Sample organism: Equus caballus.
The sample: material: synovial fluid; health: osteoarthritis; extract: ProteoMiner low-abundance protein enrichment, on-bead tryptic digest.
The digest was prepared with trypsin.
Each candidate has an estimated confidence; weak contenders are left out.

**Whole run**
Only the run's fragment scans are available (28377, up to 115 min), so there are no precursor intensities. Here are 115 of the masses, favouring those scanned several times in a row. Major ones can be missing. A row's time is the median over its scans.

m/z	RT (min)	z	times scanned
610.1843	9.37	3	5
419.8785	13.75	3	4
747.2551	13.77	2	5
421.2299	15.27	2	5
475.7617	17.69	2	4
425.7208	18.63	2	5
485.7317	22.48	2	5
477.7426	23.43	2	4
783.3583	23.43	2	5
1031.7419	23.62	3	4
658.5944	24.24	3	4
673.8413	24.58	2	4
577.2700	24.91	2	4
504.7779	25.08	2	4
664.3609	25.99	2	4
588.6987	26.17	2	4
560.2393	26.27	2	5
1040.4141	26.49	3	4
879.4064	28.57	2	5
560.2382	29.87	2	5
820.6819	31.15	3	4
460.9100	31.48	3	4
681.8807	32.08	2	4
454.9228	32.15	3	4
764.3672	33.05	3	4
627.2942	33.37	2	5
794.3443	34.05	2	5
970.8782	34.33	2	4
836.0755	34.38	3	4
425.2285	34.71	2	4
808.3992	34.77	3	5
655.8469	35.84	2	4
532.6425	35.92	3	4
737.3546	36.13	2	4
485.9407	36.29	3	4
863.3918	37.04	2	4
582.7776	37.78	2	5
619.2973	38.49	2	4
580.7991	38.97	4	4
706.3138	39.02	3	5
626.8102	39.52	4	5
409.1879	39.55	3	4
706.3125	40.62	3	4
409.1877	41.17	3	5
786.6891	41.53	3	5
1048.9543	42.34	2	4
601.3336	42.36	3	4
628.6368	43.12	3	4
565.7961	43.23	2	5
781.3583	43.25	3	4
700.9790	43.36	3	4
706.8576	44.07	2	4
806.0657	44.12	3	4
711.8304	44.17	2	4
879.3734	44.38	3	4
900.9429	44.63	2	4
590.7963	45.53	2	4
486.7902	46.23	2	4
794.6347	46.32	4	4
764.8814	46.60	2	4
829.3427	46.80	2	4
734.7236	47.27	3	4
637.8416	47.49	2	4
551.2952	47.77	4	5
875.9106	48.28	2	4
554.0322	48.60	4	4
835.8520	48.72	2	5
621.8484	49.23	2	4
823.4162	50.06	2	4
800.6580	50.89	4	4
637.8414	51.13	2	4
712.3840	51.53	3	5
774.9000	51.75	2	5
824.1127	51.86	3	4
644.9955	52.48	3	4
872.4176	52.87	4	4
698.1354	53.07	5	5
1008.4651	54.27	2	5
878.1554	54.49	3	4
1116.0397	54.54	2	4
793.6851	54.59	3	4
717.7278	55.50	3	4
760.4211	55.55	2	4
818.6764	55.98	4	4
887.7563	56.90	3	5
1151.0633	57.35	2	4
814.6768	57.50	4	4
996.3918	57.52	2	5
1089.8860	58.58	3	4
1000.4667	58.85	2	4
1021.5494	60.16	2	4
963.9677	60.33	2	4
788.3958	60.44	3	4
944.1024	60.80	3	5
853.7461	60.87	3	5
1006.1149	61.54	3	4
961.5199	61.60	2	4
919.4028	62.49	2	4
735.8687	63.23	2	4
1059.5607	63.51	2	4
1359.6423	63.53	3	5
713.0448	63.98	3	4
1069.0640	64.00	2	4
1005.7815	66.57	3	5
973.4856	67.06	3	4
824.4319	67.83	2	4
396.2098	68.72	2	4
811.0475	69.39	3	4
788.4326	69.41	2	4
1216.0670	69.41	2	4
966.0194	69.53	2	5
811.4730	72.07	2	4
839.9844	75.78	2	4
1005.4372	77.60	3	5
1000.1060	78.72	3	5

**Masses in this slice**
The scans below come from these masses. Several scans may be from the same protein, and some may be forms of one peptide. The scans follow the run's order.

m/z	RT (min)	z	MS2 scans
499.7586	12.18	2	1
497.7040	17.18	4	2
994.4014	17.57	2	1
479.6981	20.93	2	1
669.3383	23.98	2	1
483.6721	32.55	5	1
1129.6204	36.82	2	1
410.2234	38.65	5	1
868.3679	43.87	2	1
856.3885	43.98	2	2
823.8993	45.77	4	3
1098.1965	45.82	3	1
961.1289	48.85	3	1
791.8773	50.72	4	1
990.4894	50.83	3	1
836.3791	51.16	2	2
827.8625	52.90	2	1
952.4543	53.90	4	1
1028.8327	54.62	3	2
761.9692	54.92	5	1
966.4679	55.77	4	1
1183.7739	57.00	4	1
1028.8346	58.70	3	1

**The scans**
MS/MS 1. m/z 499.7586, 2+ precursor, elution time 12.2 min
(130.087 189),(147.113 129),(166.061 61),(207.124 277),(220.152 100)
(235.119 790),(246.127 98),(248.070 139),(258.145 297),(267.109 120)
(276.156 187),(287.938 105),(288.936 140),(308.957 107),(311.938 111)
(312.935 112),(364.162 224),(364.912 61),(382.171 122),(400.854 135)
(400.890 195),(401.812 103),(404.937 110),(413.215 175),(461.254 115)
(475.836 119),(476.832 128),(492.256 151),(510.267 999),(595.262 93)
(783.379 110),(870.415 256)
Best candidate: KSC[+57.0215]IPHEK (firm)
Protein: Vitamin K-dependent protein Z (PROZ, F6SR87)
Peak assignments: 130.09 y1-NH3, 147.11 y1, 207.12 PH-CO internal, 235.12 PH internal, 248.07 SC[+57.0215] internal, 258.15 y2-H2O, 267.11 HE internal, 276.16 y2, 364.16 PHE internal, 413.22 y3, 492.26 y4-H2O, 510.27 y4, 783.38 y6, 870.42 y7

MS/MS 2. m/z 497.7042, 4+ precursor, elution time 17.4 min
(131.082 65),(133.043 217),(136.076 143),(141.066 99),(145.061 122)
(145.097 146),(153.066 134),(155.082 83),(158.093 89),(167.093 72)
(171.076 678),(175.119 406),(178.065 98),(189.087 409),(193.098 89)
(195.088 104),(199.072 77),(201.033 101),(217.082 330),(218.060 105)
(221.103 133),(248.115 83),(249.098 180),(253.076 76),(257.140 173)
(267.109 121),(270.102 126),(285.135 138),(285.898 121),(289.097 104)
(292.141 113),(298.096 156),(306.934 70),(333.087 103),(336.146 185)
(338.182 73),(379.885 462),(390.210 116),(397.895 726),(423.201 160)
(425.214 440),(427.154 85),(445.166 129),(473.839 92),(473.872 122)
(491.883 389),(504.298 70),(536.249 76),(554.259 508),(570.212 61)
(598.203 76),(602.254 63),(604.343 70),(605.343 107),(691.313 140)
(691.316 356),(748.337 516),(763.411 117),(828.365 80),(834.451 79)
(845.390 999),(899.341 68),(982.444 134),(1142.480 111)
Best candidate: TDGC[+57.0215]QHFC[+57.0215]HPGHESYR (firm)
Protein: Vitamin K-dependent protein Z (PROZ, F6SR87)
Peak assignments: 133.04 immonium C(cam), 136.08 immonium Y, 155.08 PG internal, 158.09 y1-NH3, 167.09 GH-CO internal, 175.12 y1, 189.09 a2, 195.09 GH internal, 199.07 b2-H2O, 217.08 b2, 218.06 GC[+57.0215] internal, 249.10 HE-H2O internal, 257.14 HF-CO internal, 267.11 HE internal, 270.10 C[+57.0215]H-CO internal, 285.14 HF internal, 289.10 C[+57.0215]Q internal, 292.14 HPG internal, 298.10 C[+57.0215]H internal, 333.09 DGC[+57.0215] internal, 338.18 y2, 423.20 y7++, 425.21 y3, 445.17 HFC[+57.0215] internal, 536.25 y4-H2O, 554.26 y4, 691.32 y5, 748.34 y6, 828.37 y7-NH3, 845.39 y7, 982.44 y8, 1142.48 y9

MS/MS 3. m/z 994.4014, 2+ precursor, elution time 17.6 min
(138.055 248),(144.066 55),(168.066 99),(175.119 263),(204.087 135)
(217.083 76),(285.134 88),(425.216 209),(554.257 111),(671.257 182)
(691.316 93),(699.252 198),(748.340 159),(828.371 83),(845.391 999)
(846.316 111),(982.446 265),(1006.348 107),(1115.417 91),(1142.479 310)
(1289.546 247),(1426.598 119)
Same neutral mass as scan 2, in a different charge state and at about the same time. The peaks in common include that scan's y1, y3, y4, y5, y6, y7, y8 and y9.
Best candidate: TDGC[+57.0215]QHFC[+57.0215]HPGHESYR (firm)
Protein: Vitamin K-dependent protein Z (PROZ, F6SR87)
Peak assignments: 175.12 y1, 217.08 b2, 285.13 HF internal, 425.22 y3, 554.26 y4, 671.26 a6, 691.32 y5, 699.25 b6, 748.34 y6, 828.37 y7-NH3, 845.39 y7, 846.32 b7, 982.45 y8, 1006.35 b8, 1142.48 y9, 1289.55 y10, 1426.60 y11

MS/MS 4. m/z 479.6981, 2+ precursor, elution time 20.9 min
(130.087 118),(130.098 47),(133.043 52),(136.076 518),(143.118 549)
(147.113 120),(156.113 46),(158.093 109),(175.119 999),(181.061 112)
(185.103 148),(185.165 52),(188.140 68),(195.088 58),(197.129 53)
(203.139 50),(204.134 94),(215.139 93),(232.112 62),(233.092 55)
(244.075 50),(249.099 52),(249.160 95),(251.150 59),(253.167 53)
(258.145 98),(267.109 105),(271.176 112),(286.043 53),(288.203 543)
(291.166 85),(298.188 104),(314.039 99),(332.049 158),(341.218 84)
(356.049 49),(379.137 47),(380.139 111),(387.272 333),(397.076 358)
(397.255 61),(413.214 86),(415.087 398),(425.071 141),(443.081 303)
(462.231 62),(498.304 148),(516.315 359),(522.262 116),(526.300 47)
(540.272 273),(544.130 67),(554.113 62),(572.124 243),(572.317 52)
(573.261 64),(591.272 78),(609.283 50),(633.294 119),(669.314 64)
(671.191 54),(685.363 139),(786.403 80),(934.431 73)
Best candidate: EC[+57.0215]EEVIR with an aluminium ion in place of three protons (+23.958 Da); the site is not settled (good)
Protein: Fibrinogen beta chain (FGB, F6PH38)
Peak assignments: 133.04 immonium C(cam), 158.09 y1-NH3, 175.12 y1, 271.18 y2-NH3, 286.04 C[+57.0215]E[+23.9581]-CO internal, 288.20 y2, 314.04 C[+57.0215]E[+23.9581] internal, 387.27 y3, 415.09 a3, 425.07 b3-H2O, 443.08 b3, 498.30 y4-H2O, 516.32 y4, 544.13 a4, 554.11 b4-H2O, 572.12 b4, 669.31 y5, 671.19 b5

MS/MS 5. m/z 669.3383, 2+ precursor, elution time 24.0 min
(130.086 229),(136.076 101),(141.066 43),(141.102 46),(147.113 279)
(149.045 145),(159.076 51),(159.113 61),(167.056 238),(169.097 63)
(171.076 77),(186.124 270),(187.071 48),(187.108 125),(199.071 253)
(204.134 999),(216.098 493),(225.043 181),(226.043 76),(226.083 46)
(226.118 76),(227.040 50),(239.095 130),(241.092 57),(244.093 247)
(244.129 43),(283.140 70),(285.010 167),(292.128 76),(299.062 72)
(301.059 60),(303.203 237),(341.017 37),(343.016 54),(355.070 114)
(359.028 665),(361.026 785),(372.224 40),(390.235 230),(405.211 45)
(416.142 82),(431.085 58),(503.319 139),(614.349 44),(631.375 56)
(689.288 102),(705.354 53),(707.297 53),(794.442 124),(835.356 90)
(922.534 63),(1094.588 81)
Best candidate: [+57.0215]-GEGDKYQLSVGK (fair)
Protein: Fibrinogen beta chain (FGB, F6PH38), if the peptide is right
Peak assignments: 130.09 y1-NH3, 136.08 immonium Y, 147.11 y1, 159.08 EG-CO internal, 186.12 y2-H2O, 187.07 EG internal, 187.11 y2-NH3, 204.13 y2, 216.10 a2, 226.08 b2-H2O, 244.09 b2, 244.13 DK internal, 292.13 YQ internal, 303.20 y3, 372.22 y4-H2O, 390.24 y4, 405.21 YQL internal, 416.14 b4, 503.32 y5, 614.35 y6-NH3, 631.38 y6, 689.29 b6-H2O, 707.30 b6, 794.44 y7, 835.36 b7, 922.53 y8, 1094.59 y10

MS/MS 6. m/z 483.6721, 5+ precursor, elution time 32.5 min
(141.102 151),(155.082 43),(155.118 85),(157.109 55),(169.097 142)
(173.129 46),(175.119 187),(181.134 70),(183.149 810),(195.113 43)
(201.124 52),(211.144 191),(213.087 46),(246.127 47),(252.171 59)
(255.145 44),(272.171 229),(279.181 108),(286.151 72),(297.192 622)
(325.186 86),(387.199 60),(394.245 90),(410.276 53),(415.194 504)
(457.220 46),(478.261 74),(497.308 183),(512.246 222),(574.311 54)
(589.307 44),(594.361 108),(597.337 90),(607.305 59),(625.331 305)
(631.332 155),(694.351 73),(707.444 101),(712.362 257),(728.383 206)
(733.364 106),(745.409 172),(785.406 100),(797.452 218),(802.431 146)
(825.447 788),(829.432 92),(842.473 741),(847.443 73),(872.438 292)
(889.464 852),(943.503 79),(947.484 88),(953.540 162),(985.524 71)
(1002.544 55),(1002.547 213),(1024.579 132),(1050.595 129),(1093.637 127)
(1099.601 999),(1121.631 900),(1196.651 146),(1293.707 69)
Best candidate: REEPLSLKPAPPPISGPGYRPR (firm)
Protein: Fibrinogen beta chain (FGB, F6PH38)
Peak assignments: 141.10 PA-CO internal, 155.08 GP internal, 157.11 y1-H2O, 169.10 PA internal, 173.13 LS-CO internal, 175.12 y1, 183.15 PL-CO internal, 195.11 PP internal, 201.12 LS internal, 211.14 PL internal, 255.15 y2-NH3, 272.17 y2, 286.15 b2, 297.19 KPA internal, 387.20 a3, 394.25 KPAP internal, 410.28 LKPA internal, 415.19 b3, 512.25 b4, 574.31 y4-NH3, 597.34 y17+++, 625.33 b5, 631.33 y5-NH3, 694.35 b6-H2O, 712.36 b6, 728.38 y6-NH3, 745.41 y6, 785.41 y7-NH3, 797.45 a7, 802.43 y7, 825.45 b7, 872.44 y8-NH3, 889.46 y8, 953.54 b8, 985.52 y9-NH3, 1002.55 y9, 1050.60 b9, 1093.64 a10, 1099.60 y10, 1121.63 b10, 1196.65 y11, 1293.71 y12

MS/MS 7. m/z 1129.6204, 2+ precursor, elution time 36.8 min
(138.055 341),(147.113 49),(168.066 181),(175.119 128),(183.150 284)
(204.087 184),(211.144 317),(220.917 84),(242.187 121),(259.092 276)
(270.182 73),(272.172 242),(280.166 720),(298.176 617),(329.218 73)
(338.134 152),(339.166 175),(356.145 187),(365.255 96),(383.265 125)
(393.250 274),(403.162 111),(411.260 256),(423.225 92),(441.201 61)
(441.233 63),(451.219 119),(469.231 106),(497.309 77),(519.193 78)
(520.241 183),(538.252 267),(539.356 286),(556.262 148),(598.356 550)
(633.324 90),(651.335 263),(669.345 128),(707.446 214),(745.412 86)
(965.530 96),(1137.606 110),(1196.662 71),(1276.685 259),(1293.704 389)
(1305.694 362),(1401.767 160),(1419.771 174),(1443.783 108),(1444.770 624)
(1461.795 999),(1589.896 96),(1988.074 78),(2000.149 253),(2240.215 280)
Relative to scan 6, this peptide measures about 156.10 Da lighter. Recurring here: scan 6's y1, y2, y6, y11 and y12. Shifted by that mass: that scan's b3 to 259.09 (b2 here), b4 to 356.15 (b3 here), b5 to 469.23 (b4 here), b6 to 556.26 (b5 here), b7 to 669.35 (b6 here).
Best candidate: EEPLSLKPAPPPISGPGYRPR (firm)
Protein: Fibrinogen beta chain (FGB, F6PH38)
Peak assignments: 175.12 y1, 183.15 PL-CO internal, 211.14 PL internal, 242.19 LK internal, 259.09 b2, 272.17 y2, 280.17 PLS-H2O internal, 298.18 PLS internal, 329.22 SLK internal, 338.13 b3-H2O, 356.15 b3, 411.26 PLSL internal, 441.23 a4, 451.22 b4-H2O, 469.23 b4, 538.25 b5-H2O, 539.36 PLSLK internal, 556.26 b5, 651.34 b6-H2O, 669.35 b6, 745.41 y6, 965.53 b9, 1196.66 y11, 1276.69 y12-NH3, 1293.70 y12, 1443.78 y14-H2O, 1444.77 y14-NH3, 1461.80 y14, 1589.90 y15, 2000.15 y19

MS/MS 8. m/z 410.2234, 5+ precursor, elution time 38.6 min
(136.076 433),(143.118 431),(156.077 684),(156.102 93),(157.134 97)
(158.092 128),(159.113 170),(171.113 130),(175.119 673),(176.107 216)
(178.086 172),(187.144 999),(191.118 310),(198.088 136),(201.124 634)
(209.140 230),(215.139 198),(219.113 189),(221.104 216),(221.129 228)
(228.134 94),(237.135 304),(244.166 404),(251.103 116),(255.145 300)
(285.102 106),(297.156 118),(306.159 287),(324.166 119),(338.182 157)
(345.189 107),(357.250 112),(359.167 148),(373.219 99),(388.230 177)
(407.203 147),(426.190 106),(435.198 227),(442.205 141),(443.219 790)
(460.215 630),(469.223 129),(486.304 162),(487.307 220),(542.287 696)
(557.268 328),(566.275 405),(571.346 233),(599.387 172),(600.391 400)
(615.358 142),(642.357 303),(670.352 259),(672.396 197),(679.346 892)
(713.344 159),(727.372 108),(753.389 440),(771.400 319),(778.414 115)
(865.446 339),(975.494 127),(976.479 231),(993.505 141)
Best candidate: TSRDPLTIAVQSVHVHMR (firm)
Protein: Vitamin K-dependent protein Z (PROZ, F6SR87)
Peak assignments: 158.09 y1-NH3, 175.12 y1, 306.16 y2, 324.17 SVH internal, 345.19 b3, 359.17 SRD internal, 426.19 y3-NH3, 442.21 b4-H2O, 443.22 y3, 460.22 b4, 542.29 y4, 557.27 b5, 642.36 a6, 670.35 b6, 679.35 y5, 753.39 b7-H2O, 771.40 b7, 778.41 y6, 865.45 y7, 975.49 y8-H2O, 976.48 y8-NH3, 993.51 y8

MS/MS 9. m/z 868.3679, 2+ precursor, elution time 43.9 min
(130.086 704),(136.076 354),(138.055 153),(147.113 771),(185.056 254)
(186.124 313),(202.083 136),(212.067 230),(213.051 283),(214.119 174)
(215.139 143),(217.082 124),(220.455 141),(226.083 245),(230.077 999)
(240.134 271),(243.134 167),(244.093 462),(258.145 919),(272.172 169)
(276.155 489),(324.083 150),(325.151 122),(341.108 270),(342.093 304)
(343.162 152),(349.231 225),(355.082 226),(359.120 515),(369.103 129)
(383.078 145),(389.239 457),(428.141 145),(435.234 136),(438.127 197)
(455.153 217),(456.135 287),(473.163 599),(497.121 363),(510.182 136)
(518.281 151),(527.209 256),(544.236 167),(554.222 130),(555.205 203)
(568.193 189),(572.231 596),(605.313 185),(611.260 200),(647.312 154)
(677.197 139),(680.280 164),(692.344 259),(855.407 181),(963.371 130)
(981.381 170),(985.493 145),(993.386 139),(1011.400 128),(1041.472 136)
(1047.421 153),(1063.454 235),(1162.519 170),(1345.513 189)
Best candidate: DNENVVGEYSSELEK with an aluminium ion in place of three protons (+23.958 Da); the site is not settled (good)
Protein: Fibrinogen beta chain (FGB, F6PH38)
Peak assignments: 130.09 y1-NH3, 136.08 immonium Y, 147.11 y1, 186.12 NV-CO internal, 202.08 a2, 212.07 b2-H2O, 213.05 b2-NH3, 214.12 NV internal, 215.14 EL-CO internal, 217.08 SE internal, 230.08 b2, 243.13 EL internal, 258.15 y2-H2O, 276.16 y2, 355.08 a3, 383.08 b3, 389.24 y3, 497.12 b4, 518.28 y4, 605.31 y5, 692.34 y6, 855.41 y7, 1041.47 y9

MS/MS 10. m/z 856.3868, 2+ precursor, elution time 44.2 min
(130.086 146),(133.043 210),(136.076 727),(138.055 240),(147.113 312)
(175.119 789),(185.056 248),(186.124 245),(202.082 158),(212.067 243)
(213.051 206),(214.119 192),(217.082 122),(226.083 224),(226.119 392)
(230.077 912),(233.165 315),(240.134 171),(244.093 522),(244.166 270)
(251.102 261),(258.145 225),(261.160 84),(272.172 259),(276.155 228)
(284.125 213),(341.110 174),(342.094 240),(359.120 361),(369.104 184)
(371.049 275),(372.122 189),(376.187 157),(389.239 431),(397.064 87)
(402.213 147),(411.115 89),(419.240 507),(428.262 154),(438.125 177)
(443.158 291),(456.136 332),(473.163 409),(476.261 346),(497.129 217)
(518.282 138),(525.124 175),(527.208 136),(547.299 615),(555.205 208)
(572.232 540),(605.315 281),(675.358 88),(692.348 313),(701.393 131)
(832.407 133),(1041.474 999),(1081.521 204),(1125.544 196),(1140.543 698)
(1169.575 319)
Against scan 9, this peptide measures about 23.96 Da lighter. Shared peaks include scan 9's b2, y1, y2, y3, y4, y5, y6 and y9. Moved by the same mass: scan 9's b3 to 359.12, b4 to 473.16.
Best candidate: DNENVVGEYSSELEK (firm)
Protein: Fibrinogen beta chain (FGB, F6PH38)
Peak assignments: 130.09 y1-NH3, 136.08 immonium Y, 147.11 y1, 186.12 NV-CO internal, 202.08 a2, 212.07 b2-H2O, 213.05 b2-NH3, 214.12 NV internal, 217.08 SE internal, 226.08 NE-H2O internal, 230.08 b2, 244.09 NE internal, 251.10 YS internal, 258.15 y2-H2O, 276.16 y2, 341.11 b3-H2O, 342.09 b3-NH3, 359.12 b3, 389.24 y3, 456.14 b4-NH3, 473.16 b4, 518.28 y4, 555.21 b5-NH3, 572.23 b5, 605.32 y5, 692.35 y6, 1041.47 y9, 1140.54 y10

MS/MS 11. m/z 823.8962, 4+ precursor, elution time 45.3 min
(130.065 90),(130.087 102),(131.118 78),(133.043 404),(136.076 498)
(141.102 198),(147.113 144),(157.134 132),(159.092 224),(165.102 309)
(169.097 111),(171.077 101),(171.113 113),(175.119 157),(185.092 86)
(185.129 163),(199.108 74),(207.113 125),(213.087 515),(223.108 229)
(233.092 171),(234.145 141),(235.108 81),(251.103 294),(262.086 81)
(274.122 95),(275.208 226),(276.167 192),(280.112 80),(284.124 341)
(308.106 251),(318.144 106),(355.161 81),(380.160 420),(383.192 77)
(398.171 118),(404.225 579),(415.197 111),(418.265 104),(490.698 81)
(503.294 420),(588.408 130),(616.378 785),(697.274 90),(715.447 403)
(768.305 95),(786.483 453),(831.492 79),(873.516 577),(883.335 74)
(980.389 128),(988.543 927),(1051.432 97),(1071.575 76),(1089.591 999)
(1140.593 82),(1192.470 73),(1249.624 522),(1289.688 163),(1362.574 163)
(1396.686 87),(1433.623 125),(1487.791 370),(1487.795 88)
Best candidate: none found

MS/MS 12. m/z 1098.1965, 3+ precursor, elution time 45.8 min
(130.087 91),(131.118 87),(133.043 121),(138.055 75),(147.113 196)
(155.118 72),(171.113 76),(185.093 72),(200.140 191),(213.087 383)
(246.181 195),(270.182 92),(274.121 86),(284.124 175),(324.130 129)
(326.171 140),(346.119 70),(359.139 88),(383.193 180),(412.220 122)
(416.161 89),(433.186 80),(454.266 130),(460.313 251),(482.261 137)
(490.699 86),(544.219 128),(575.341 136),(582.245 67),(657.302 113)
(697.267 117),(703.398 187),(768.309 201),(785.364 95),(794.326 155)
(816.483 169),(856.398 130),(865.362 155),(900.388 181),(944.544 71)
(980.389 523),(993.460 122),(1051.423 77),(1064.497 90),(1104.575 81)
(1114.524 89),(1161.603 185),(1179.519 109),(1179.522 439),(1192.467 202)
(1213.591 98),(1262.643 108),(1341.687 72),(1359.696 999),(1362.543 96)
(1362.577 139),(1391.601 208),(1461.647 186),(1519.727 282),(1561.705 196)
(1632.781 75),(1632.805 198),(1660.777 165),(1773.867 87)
Best candidate: KAPDAGGC[+57.0215]VHADPDLGVLC[+57.0215]PTGC[+57.0215]QLQDTLVK (firm)
Protein: Fibrinogen beta chain (FGB, F6PH38)
Peak assignments: 130.09 y1-NH3, 133.04 immonium C(cam), 147.11 y1, 171.11 LG internal, 185.09 PD-CO internal, 200.14 b2, 213.09 PD internal, 246.18 y2, 270.18 LGV internal, 274.12 LC[+57.0215] internal, 284.12 APD internal, 324.13 HAD internal, 326.17 PDL internal, 346.12 GC[+57.0215]Q internal, 359.14 C[+57.0215]PT internal, 383.19 PDLG internal, 412.22 b4, 416.16 C[+57.0215]PTG internal, 460.31 y4, 482.26 PDLGV internal, 544.22 PTGC[+57.0215]Q internal, 575.34 y5, 657.30 PTGC[+57.0215]QL internal, 703.40 y6, 816.48 y7, 856.40 b9, 944.54 y8, 993.46 b10, 1064.50 b11, 1104.58 y9, 1161.60 y10, 1179.52 b12, 1262.64 y11, 1341.69 y12-H2O, 1359.70 y12, 1391.60 b14, 1519.73 y13, 1561.71 b16, 1632.78 a17, 1632.81 y14, 1660.78 b17, 1773.87 b18

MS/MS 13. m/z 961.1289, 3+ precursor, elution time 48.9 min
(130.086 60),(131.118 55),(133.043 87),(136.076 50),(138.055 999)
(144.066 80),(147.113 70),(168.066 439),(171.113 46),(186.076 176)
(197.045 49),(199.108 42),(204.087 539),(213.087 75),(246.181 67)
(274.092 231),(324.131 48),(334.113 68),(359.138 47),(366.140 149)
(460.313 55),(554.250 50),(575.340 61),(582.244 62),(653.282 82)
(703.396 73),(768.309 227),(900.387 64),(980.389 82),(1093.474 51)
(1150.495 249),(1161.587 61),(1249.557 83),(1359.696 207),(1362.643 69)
Against scan 12, this peptide measures about 411.20 Da lighter. Shared peaks include that scan's y1, y2, y4, y5, y6, y10 and y12. Shifted by that mass: scan 12's b10 to 582.24 (b6 here), b11 to 653.28 (b7 here), b12 to 768.31 (b8 here), b14 to 980.39 (b10 here), b16 to 1150.50 (b12 here).
Best candidate: AGGC[+57.0215]VHADPDLGVLC[+57.0215]PTGC[+57.0215]QLQDTLVK (firm)
Protein: Fibrinogen beta chain (FGB, F6PH38)
Peak assignments: 130.09 y1-NH3, 133.04 immonium C(cam), 147.11 y1, 246.18 y2, 324.13 HAD internal, 359.14 C[+57.0215]PT internal, 460.31 y4, 554.25 a6, 575.34 y5, 582.24 b6, 653.28 b7, 703.40 y6, 768.31 b8, 980.39 b10, 1093.47 b11, 1150.50 b12, 1161.59 y10, 1249.56 b13, 1359.70 y12, 1362.64 b14

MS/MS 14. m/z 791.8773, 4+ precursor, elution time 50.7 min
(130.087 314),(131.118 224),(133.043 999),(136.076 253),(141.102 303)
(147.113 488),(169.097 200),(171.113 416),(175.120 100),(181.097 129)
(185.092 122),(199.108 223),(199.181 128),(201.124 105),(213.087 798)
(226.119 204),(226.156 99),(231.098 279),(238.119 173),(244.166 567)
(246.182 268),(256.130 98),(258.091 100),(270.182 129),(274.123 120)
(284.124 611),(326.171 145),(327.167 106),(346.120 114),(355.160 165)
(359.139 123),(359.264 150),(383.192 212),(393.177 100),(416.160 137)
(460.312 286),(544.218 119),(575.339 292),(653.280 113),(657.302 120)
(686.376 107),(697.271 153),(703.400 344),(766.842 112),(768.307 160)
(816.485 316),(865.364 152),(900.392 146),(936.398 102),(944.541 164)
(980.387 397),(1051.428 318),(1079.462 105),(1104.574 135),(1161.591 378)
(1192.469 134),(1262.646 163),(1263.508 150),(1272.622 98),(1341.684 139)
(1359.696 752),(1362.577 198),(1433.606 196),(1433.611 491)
Compared with scan 12, the neutral mass is about 128.09 Da lighter. The peaks in common include scan 12's y5, y6, y7, y8, y9, y10, y11 and y12. Shifted by that mass: that scan's b4 to 284.12 (b3 here), b10 to 865.36 (b9 here), b11 to 936.40 (b10 here), b12 to 1051.43 (b11 here), b14 to 1263.51 (b13 here).
Best candidate: APDAGGC[+57.0215]VHADPDLGVLC[+57.0215]PTGC[+57.0215]QLQDTLVK (firm)
Protein: Fibrinogen beta chain (FGB, F6PH38)
Peak assignments: 130.09 y1-NH3, 133.04 immonium C(cam), 141.10 a2, 147.11 y1, 169.10 b2, 171.11 LG internal, 181.10 PT-H2O internal, 185.09 PD-CO internal, 199.11 PT internal, 213.09 PD internal, 246.18 y2, 256.13 a3, 258.09 C[+57.0215]P internal, 270.18 LGV internal, 274.12 LC[+57.0215] internal, 284.12 b3, 326.17 PDL internal, 327.17 a4, 346.12 GC[+57.0215]Q internal, 355.16 b4, 359.14 C[+57.0215]PT internal, 359.26 y3, 383.19 PDLG internal, 416.16 C[+57.0215]PTG internal, 460.31 y4, 544.22 PTGC[+57.0215]Q internal, 575.34 y5, 657.30 PTGC[+57.0215]QL internal, 686.38 y6-NH3, 703.40 y6, 766.84 b16++, 816.49 y7, 865.36 b9, 936.40 b10, 944.54 y8, 1051.43 b11, 1104.57 y9, 1161.59 y10, 1262.65 y11, 1263.51 b13, 1341.68 y12-H2O, 1359.70 y12, 1433.61 b15

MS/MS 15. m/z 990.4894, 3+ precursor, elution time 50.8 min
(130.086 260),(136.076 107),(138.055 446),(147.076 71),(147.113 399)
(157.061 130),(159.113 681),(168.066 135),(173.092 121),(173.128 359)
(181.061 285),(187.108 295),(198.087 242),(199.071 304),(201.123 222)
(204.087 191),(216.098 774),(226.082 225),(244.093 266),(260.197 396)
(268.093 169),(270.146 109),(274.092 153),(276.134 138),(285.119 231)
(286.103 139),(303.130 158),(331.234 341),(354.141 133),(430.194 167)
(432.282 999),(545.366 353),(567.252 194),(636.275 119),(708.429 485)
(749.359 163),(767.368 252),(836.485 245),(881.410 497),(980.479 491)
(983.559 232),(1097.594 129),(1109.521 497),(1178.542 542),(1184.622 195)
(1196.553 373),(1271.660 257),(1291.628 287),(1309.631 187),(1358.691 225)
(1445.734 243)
Best candidate: SVNELSHNVESISQSSSSNFQYITALK (firm)
Protein: Fibrinogen beta chain (FGB, F6PH38)
Peak assignments: 130.09 y1-NH3, 136.08 immonium Y, 147.11 y1, 159.11 a2, 173.09 TA internal, 173.13 LS-CO internal, 187.11 b2, 198.09 SQ-H2O internal, 201.12 LS internal, 216.10 SQ internal, 226.08 NE-H2O internal, 244.09 NE internal, 260.20 y2, 276.13 FQ internal, 285.12 SQS-H2O internal, 303.13 SQS internal, 331.23 y3, 430.19 b4, 432.28 y4, 545.37 y5, 708.43 y6, 749.36 b7-H2O, 767.37 b7, 836.49 y7, 881.41 b8, 980.48 b9, 983.56 y8, 1097.59 y9, 1109.52 b10, 1178.54 b11-H2O, 1184.62 y10, 1196.55 b11, 1271.66 y11, 1291.63 b12-H2O, 1309.63 b12, 1358.69 y12, 1445.73 y13

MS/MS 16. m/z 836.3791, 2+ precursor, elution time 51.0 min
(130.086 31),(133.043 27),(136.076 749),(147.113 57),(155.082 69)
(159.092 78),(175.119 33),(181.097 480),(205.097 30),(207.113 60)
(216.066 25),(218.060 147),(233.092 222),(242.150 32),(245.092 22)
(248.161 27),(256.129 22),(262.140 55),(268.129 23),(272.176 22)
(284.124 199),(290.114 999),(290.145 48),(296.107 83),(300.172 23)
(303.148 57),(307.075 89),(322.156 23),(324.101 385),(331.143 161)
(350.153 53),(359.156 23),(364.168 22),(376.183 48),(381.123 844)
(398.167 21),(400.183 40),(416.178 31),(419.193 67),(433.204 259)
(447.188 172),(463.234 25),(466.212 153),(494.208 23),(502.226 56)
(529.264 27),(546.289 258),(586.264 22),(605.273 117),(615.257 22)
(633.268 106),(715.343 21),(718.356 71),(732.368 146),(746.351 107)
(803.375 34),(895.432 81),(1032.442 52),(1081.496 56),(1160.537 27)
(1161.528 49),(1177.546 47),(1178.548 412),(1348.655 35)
Best candidate: YC[+57.0215]GLPGEYWLGNDK (firm)
Protein: Fibrinogen beta chain (FGB, F6PH38)
Peak assignments: 130.09 y1-NH3, 133.04 immonium C(cam), 136.08 immonium Y, 147.11 y1, 155.08 PG internal, 159.09 immonium W, 218.06 C[+57.0215]G internal, 262.14 y2, 272.18 WL-CO internal, 284.12 PGE internal, 296.11 a2, 300.17 WL internal, 322.16 YW-CO internal, 324.10 b2, 331.14 C[+57.0215]GL internal, 350.15 YW internal, 359.16 y3-NH3, 376.18 y3, 381.12 b3, 400.18 LGND internal, 416.18 y4-NH3, 433.20 y4, 447.19 PGEY internal, 463.23 YWL internal, 466.21 a4, 494.21 b4, 529.26 y5-NH3, 546.29 y5, 633.27 PGEYW internal, 715.34 y6-NH3, 732.37 y6, 746.35 PGEYWL internal, 895.43 y7, 1081.50 y9, 1160.54 y10-H2O, 1161.53 y10-NH3, 1178.55 y10, 1348.66 y12

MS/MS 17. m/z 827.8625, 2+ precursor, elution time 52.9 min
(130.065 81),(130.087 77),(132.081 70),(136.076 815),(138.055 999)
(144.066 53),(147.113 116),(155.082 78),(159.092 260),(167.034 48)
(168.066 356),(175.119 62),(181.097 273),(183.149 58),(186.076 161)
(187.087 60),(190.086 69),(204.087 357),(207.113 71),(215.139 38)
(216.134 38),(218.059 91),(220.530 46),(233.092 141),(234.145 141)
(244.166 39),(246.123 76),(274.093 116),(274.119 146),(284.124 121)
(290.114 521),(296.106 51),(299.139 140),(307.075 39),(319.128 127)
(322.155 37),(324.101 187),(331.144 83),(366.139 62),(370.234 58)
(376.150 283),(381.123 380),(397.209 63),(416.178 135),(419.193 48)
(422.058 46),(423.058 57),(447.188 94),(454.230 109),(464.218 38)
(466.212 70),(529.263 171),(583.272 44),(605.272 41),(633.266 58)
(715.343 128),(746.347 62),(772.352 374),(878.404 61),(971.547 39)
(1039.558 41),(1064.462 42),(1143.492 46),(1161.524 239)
Relative to scan 16, the neutral mass is about 17.03 Da lighter. The peaks in common include scan 16's b2, b3 and y1. Shifted by that mass: scan 16's y4 to 416.18, y5 to 529.26, y6 to 715.34, y7 to 878.40, y9 to 1064.46.
Best candidate: YC[+57.0215]GLPGEYWLGN[-17.0265]DK (fair)
Protein: Fibrinogen beta chain (FGB, F6PH38), if the peptide is right
Peak assignments: 130.09 y1-NH3, 136.08 immonium Y, 147.11 y1, 159.09 immonium W, 284.12 PGE internal, 296.11 a2, 324.10 b2, 331.14 C[+57.0215]GL internal, 381.12 b3, 397.21 LPGE internal, 416.18 y4, 447.19 PGEY internal, 529.26 y5, 633.27 PGEYW internal, 715.34 y6, 746.35 PGEYWL internal, 878.40 y7, 1064.46 y9, 1161.52 y10

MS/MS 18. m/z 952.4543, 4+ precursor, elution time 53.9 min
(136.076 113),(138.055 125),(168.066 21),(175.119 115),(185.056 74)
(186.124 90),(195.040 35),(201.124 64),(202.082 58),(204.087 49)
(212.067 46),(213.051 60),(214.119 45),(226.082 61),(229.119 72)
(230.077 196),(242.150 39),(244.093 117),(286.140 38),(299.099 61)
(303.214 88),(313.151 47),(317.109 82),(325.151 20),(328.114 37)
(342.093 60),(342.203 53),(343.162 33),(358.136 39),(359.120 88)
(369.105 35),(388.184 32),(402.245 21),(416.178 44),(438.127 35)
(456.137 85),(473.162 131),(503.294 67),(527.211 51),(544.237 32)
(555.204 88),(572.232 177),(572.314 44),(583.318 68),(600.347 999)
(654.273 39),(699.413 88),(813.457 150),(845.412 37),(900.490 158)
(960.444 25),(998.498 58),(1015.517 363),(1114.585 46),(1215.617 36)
Relative to scan 10, the neutral mass is about 2095.03 Da heavier. The peaks in common include that scan's b2, b3, b4 and b5.
Best candidate: DNENVVGEYSSELEKHQLYIDETVN[+0.9840]SNVPTNIR (good)
Protein: Fibrinogen beta chain (FGB, F6PH38)
Peak assignments: 136.08 immonium Y, 175.12 y1, 186.12 NV-CO internal, 201.12 TV internal, 202.08 a2, 212.07 b2-H2O, 213.05 b2-NH3, 214.12 NV internal, 226.08 NE-H2O internal, 229.12 ID internal, 230.08 b2, 242.15 QL internal, 244.09 NE internal, 286.14 VGE internal, 299.10 N[+0.9840]SN-H2O internal, 313.15 PTN internal, 317.11 N[+0.9840]SN internal, 325.15 ENV-H2O internal, 342.09 b3-NH3, 343.16 ENV internal, 358.14 NEN internal, 359.12 b3, 402.25 y3, 416.18 VN[+0.9840]SN internal, 456.14 b4-NH3, 473.16 b4, 503.29 y4, 544.24 a5, 555.20 b5-NH3, 572.23 b5, 583.32 y5-NH3, 600.35 y5, 654.27 b6-NH3, 699.41 y6, 813.46 y7, 900.49 y8, 998.50 y9-NH3, 1015.52 y9, 1114.59 y10

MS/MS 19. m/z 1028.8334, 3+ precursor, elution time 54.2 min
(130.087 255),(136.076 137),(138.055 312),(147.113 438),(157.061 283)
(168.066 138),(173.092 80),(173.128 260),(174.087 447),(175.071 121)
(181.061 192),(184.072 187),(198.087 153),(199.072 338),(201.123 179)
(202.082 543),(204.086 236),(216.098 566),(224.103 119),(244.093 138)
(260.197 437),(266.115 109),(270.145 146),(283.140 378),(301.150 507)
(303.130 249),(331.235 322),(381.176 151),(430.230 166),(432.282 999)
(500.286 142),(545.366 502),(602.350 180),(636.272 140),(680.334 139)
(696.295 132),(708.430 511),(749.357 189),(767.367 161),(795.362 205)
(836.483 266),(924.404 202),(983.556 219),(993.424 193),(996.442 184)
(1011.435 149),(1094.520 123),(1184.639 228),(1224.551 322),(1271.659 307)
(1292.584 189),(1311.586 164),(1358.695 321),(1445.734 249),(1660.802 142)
Against scan 15, the neutral mass is about 115.03 Da heavier. The peaks in common include scan 15's y5, y6, y7, y8, y10, y11, y12 and y13. Moved by the same mass: scan 15's b8 to 996.44 (b9 here), b10 to 1224.55 (b11 here), b11 to 1311.59 (b12 here).
Best candidate: NSVNELSHN[+0.9840]VESISQSSSSNFQYITALK (tentative) or NSVN[+0.9840]ELSHNVESISQSSSSNFQYITALK (tentative)
The peaks do not settle the modification site.
Protein: Fibrinogen beta chain (FGB, F6PH38)
Peak assignments (first sequence): 130.09 y1-NH3, 136.08 immonium Y, 147.11 y1, 157.06 SS-H2O internal, 173.09 TA internal, 173.13 LS-CO internal, 174.09 a2, 175.07 SS internal, 184.07 b2-H2O, 198.09 SQ-H2O internal, 201.12 LS internal, 202.08 b2, 216.10 SQ internal, 244.09 NE internal, 260.20 y2, 283.14 b3-H2O, 301.15 b3, 303.13 SQS internal, 331.24 y3, 432.28 y4, 545.37 y5, 708.43 y6, 836.48 y7, 983.56 y8, 996.44 b9, 1184.64 y10, 1224.55 b11, 1271.66 y11, 1311.59 b12, 1358.70 y12, 1445.73 y13

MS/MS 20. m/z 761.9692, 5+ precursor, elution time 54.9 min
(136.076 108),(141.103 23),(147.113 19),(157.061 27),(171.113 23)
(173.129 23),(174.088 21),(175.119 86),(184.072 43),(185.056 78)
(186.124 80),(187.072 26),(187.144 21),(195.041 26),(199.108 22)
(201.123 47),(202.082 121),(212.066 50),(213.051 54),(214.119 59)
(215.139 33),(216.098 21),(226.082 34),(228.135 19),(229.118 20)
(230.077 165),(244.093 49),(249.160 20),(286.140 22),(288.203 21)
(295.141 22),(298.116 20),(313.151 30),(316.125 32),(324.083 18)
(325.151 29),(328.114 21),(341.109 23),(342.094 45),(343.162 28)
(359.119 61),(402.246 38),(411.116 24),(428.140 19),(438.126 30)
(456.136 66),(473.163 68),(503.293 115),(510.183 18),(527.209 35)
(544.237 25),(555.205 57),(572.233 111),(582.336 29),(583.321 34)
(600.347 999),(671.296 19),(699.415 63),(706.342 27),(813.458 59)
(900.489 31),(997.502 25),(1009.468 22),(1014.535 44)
Against scan 18, the neutral mass is about 0.98 Da lighter. Shared peaks include scan 18's b5, y1, y3, y4, y5, y6, y7 and y8. Shifted by that mass: scan 18's y9 to 1014.54.
Best candidate: DNENVVGEYSSELEKHQLYIDETVNSNVPTNIR (good)
Protein: Fibrinogen beta chain (FGB, F6PH38)
Peak assignments: 136.08 immonium Y, 171.11 PT-CO internal, 173.13 TV-CO internal, 175.12 y1, 186.12 NV-CO internal, 187.07 GE internal, 199.11 PT internal, 201.12 TV internal, 202.08 a2, 212.07 b2-H2O, 213.05 b2-NH3, 214.12 NV internal, 216.10 TN internal, 226.08 NE-H2O internal, 228.14 NI internal, 229.12 ID internal, 230.08 b2, 244.09 NE internal, 286.14 VGE internal, 288.20 y2, 295.14 PTN-H2O internal, 298.12 NSN-H2O internal, 313.15 PTN internal, 316.13 NSN internal, 325.15 ENV-H2O internal, 341.11 b3-H2O, 342.09 b3-NH3, 343.16 ENV internal, 359.12 b3, 402.25 y3, 456.14 b4-NH3, 473.16 b4, 503.29 y4, 544.24 a5, 555.21 b5-NH3, 572.23 b5, 582.34 y5-H2O, 583.32 y5-NH3, 600.35 y5, 671.30 b6, 699.42 y6, 813.46 y7, 900.49 y8, 997.50 y9-NH3, 1014.54 y9

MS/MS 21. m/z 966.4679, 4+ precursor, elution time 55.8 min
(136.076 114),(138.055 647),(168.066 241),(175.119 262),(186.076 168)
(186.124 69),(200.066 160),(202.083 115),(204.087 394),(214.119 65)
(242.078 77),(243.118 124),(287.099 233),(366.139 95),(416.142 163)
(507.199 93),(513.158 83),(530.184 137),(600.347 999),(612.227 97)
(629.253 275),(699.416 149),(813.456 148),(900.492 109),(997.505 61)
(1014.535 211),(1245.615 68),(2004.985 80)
Best candidate: [+57.0215]-DNENVVGEYSSELEKHQLYIDETVNSNVPTNIR (tentative)
Protein: Fibrinogen beta chain (FGB, F6PH38), if the peptide is right
Peak assignments: 136.08 immonium Y, 175.12 y1, 186.12 NV-CO internal, 202.08 NS internal, 214.12 NV internal, 287.10 b2, 416.14 b3, 513.16 b4-NH3, 530.18 b4, 600.35 y5, 612.23 b5-NH3, 629.25 b5, 699.42 y6, 813.46 y7, 900.49 y8, 997.51 y9-NH3, 1014.54 y9

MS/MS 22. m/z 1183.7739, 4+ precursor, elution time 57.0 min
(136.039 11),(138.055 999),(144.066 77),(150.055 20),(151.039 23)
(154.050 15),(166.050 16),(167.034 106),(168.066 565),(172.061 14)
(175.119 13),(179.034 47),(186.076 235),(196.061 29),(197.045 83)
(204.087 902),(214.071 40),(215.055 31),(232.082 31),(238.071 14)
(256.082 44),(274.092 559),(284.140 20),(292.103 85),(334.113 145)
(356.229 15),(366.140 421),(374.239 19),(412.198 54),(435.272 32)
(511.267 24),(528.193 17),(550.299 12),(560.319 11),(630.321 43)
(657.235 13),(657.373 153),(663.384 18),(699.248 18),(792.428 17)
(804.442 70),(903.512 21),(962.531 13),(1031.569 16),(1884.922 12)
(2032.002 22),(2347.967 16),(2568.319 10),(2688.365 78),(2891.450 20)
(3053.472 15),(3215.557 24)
Best candidate: SESVARPPN[+2245.7990]STQSLQVFPWQVK picked at isotope +1 (good)
Protein: Vitamin K-dependent protein Z (PROZ, F6SR87)
Peak assignments: 138.06 HexNAc fragment, 144.07 HexNAc fragment, 168.07 HexNAc-2H2O, 186.08 HexNAc-H2O, 204.09 HexNAc, 274.09 NeuAc-H2O, 284.14 PW internal, 292.10 NeuAc, 356.23 y3-H2O, 366.14 HexHexNAc, 374.24 y3, 412.20 PWQ internal, 511.27 PWQV internal, 528.19 Hex2HexNAc, 560.32 y4, 630.32 b6, 657.24 HexHexNAcNeuAc, 657.37 y5, 804.44 y6, 903.51 y7, 1031.57 y8, 2688.37 Y1, 2891.45 Y2, 3215.56 Y4

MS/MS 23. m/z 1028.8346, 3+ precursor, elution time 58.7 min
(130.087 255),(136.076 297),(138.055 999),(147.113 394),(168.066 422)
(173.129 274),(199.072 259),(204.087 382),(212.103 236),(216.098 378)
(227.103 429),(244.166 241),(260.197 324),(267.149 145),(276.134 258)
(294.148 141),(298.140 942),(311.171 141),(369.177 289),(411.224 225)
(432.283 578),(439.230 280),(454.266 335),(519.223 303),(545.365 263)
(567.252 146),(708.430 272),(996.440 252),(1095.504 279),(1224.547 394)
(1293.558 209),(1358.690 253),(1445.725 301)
Best candidate: NSVN[+0.9840]ELSHNVESISQSSSSNFQYITALK (tentative) or NSVNELSHN[+0.9840]VESISQSSSSNFQYITALK (speculative) or N[+0.9840]SVNELSHNVESISQSSSSNFQYITALK (speculative)
The peaks do not settle the modification site.
Protein: Fibrinogen beta chain (FGB, F6PH38)
Peak assignments (first sequence): 130.09 y1-NH3, 136.08 immonium Y, 147.11 y1, 260.20 y2, 432.28 y4, 545.37 y5, 708.43 y6, 996.44 b9, 1095.50 b10, 1224.55 b11, 1293.56 b12-H2O, 1358.69 y12, 1445.73 y13

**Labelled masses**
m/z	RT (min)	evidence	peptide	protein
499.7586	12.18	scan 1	KSC[+57.0215]IPHEK	PROZ
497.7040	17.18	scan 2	TDGC[+57.0215]QHFC[+57.0215]HPGHESYR	PROZ
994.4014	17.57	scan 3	TDGC[+57.0215]QHFC[+57.0215]HPGHESYR	PROZ
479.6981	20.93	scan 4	EC[+57.0215]EEVIR with an aluminium ion in place of three protons (+23.958 Da); the site is not settled	FGB
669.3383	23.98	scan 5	[+57.0215]-GEGDKYQLSVGK (uncertain)	FGB, if the peptide is right
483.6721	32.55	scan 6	REEPLSLKPAPPPISGPGYRPR	FGB
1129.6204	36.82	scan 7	EEPLSLKPAPPPISGPGYRPR	FGB
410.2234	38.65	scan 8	TSRDPLTIAVQSVHVHMR	PROZ
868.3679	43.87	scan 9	DNENVVGEYSSELEK, carrying an aluminium ion in place of three protons (+23.958 Da) at an undetermined site	FGB
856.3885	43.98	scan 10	DNENVVGEYSSELEK	FGB
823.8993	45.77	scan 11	unlabelled	-
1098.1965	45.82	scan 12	KAPDAGGC[+57.0215]VHADPDLGVLC[+57.0215]PTGC[+57.0215]QLQDTLVK	FGB
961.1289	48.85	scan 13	AGGC[+57.0215]VHADPDLGVLC[+57.0215]PTGC[+57.0215]QLQDTLVK	FGB
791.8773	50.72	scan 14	APDAGGC[+57.0215]VHADPDLGVLC[+57.0215]PTGC[+57.0215]QLQDTLVK	FGB
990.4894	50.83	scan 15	SVNELSHNVESISQSSSSNFQYITALK	FGB
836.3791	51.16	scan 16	YC[+57.0215]GLPGEYWLGNDK	FGB
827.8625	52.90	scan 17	YC[+57.0215]GLPGEYWLGN[-17.0265]DK (uncertain)	FGB, if the peptide is right
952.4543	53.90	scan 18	DNENVVGEYSSELEKHQLYIDETVN[+0.9840]SNVPTNIR	FGB
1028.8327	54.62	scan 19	NSVNELSHN[+0.9840]VESISQSSSSNFQYITALK (site uncertain)	FGB
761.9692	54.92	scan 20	DNENVVGEYSSELEKHQLYIDETVNSNVPTNIR	FGB
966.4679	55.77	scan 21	[+57.0215]-DNENVVGEYSSELEKHQLYIDETVNSNVPTNIR (only a guess)	FGB, if the peptide is right
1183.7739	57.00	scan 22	SESVARPPN[+2245.7990]STQSLQVFPWQVK picked at isotope +1	PROZ
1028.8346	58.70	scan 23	NSVN[+0.9840]ELSHNVESISQSSSSNFQYITALK (site uncertain)	FGB

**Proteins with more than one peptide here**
- Scans 1, 2, 3, 8 and 22: 4 peptides of Vitamin K-dependent protein Z (PROZ, F6SR87). These scans cover residues 133-148, 162-169, 177-198 and 240-257 of its 415 residues.
- Scans 4, 6, 7, 9, 10, 12, 13, 14, 15, 16, 18, 19, 20 and 23: 11 peptides of Fibrinogen beta chain (FGB, F6PH38). These scans cover residues 57-78, 92-122, 129-156, 168-200, 244-250 and 319-332 of its 495 residues. Scans 5, 17 and 21 may belong here too.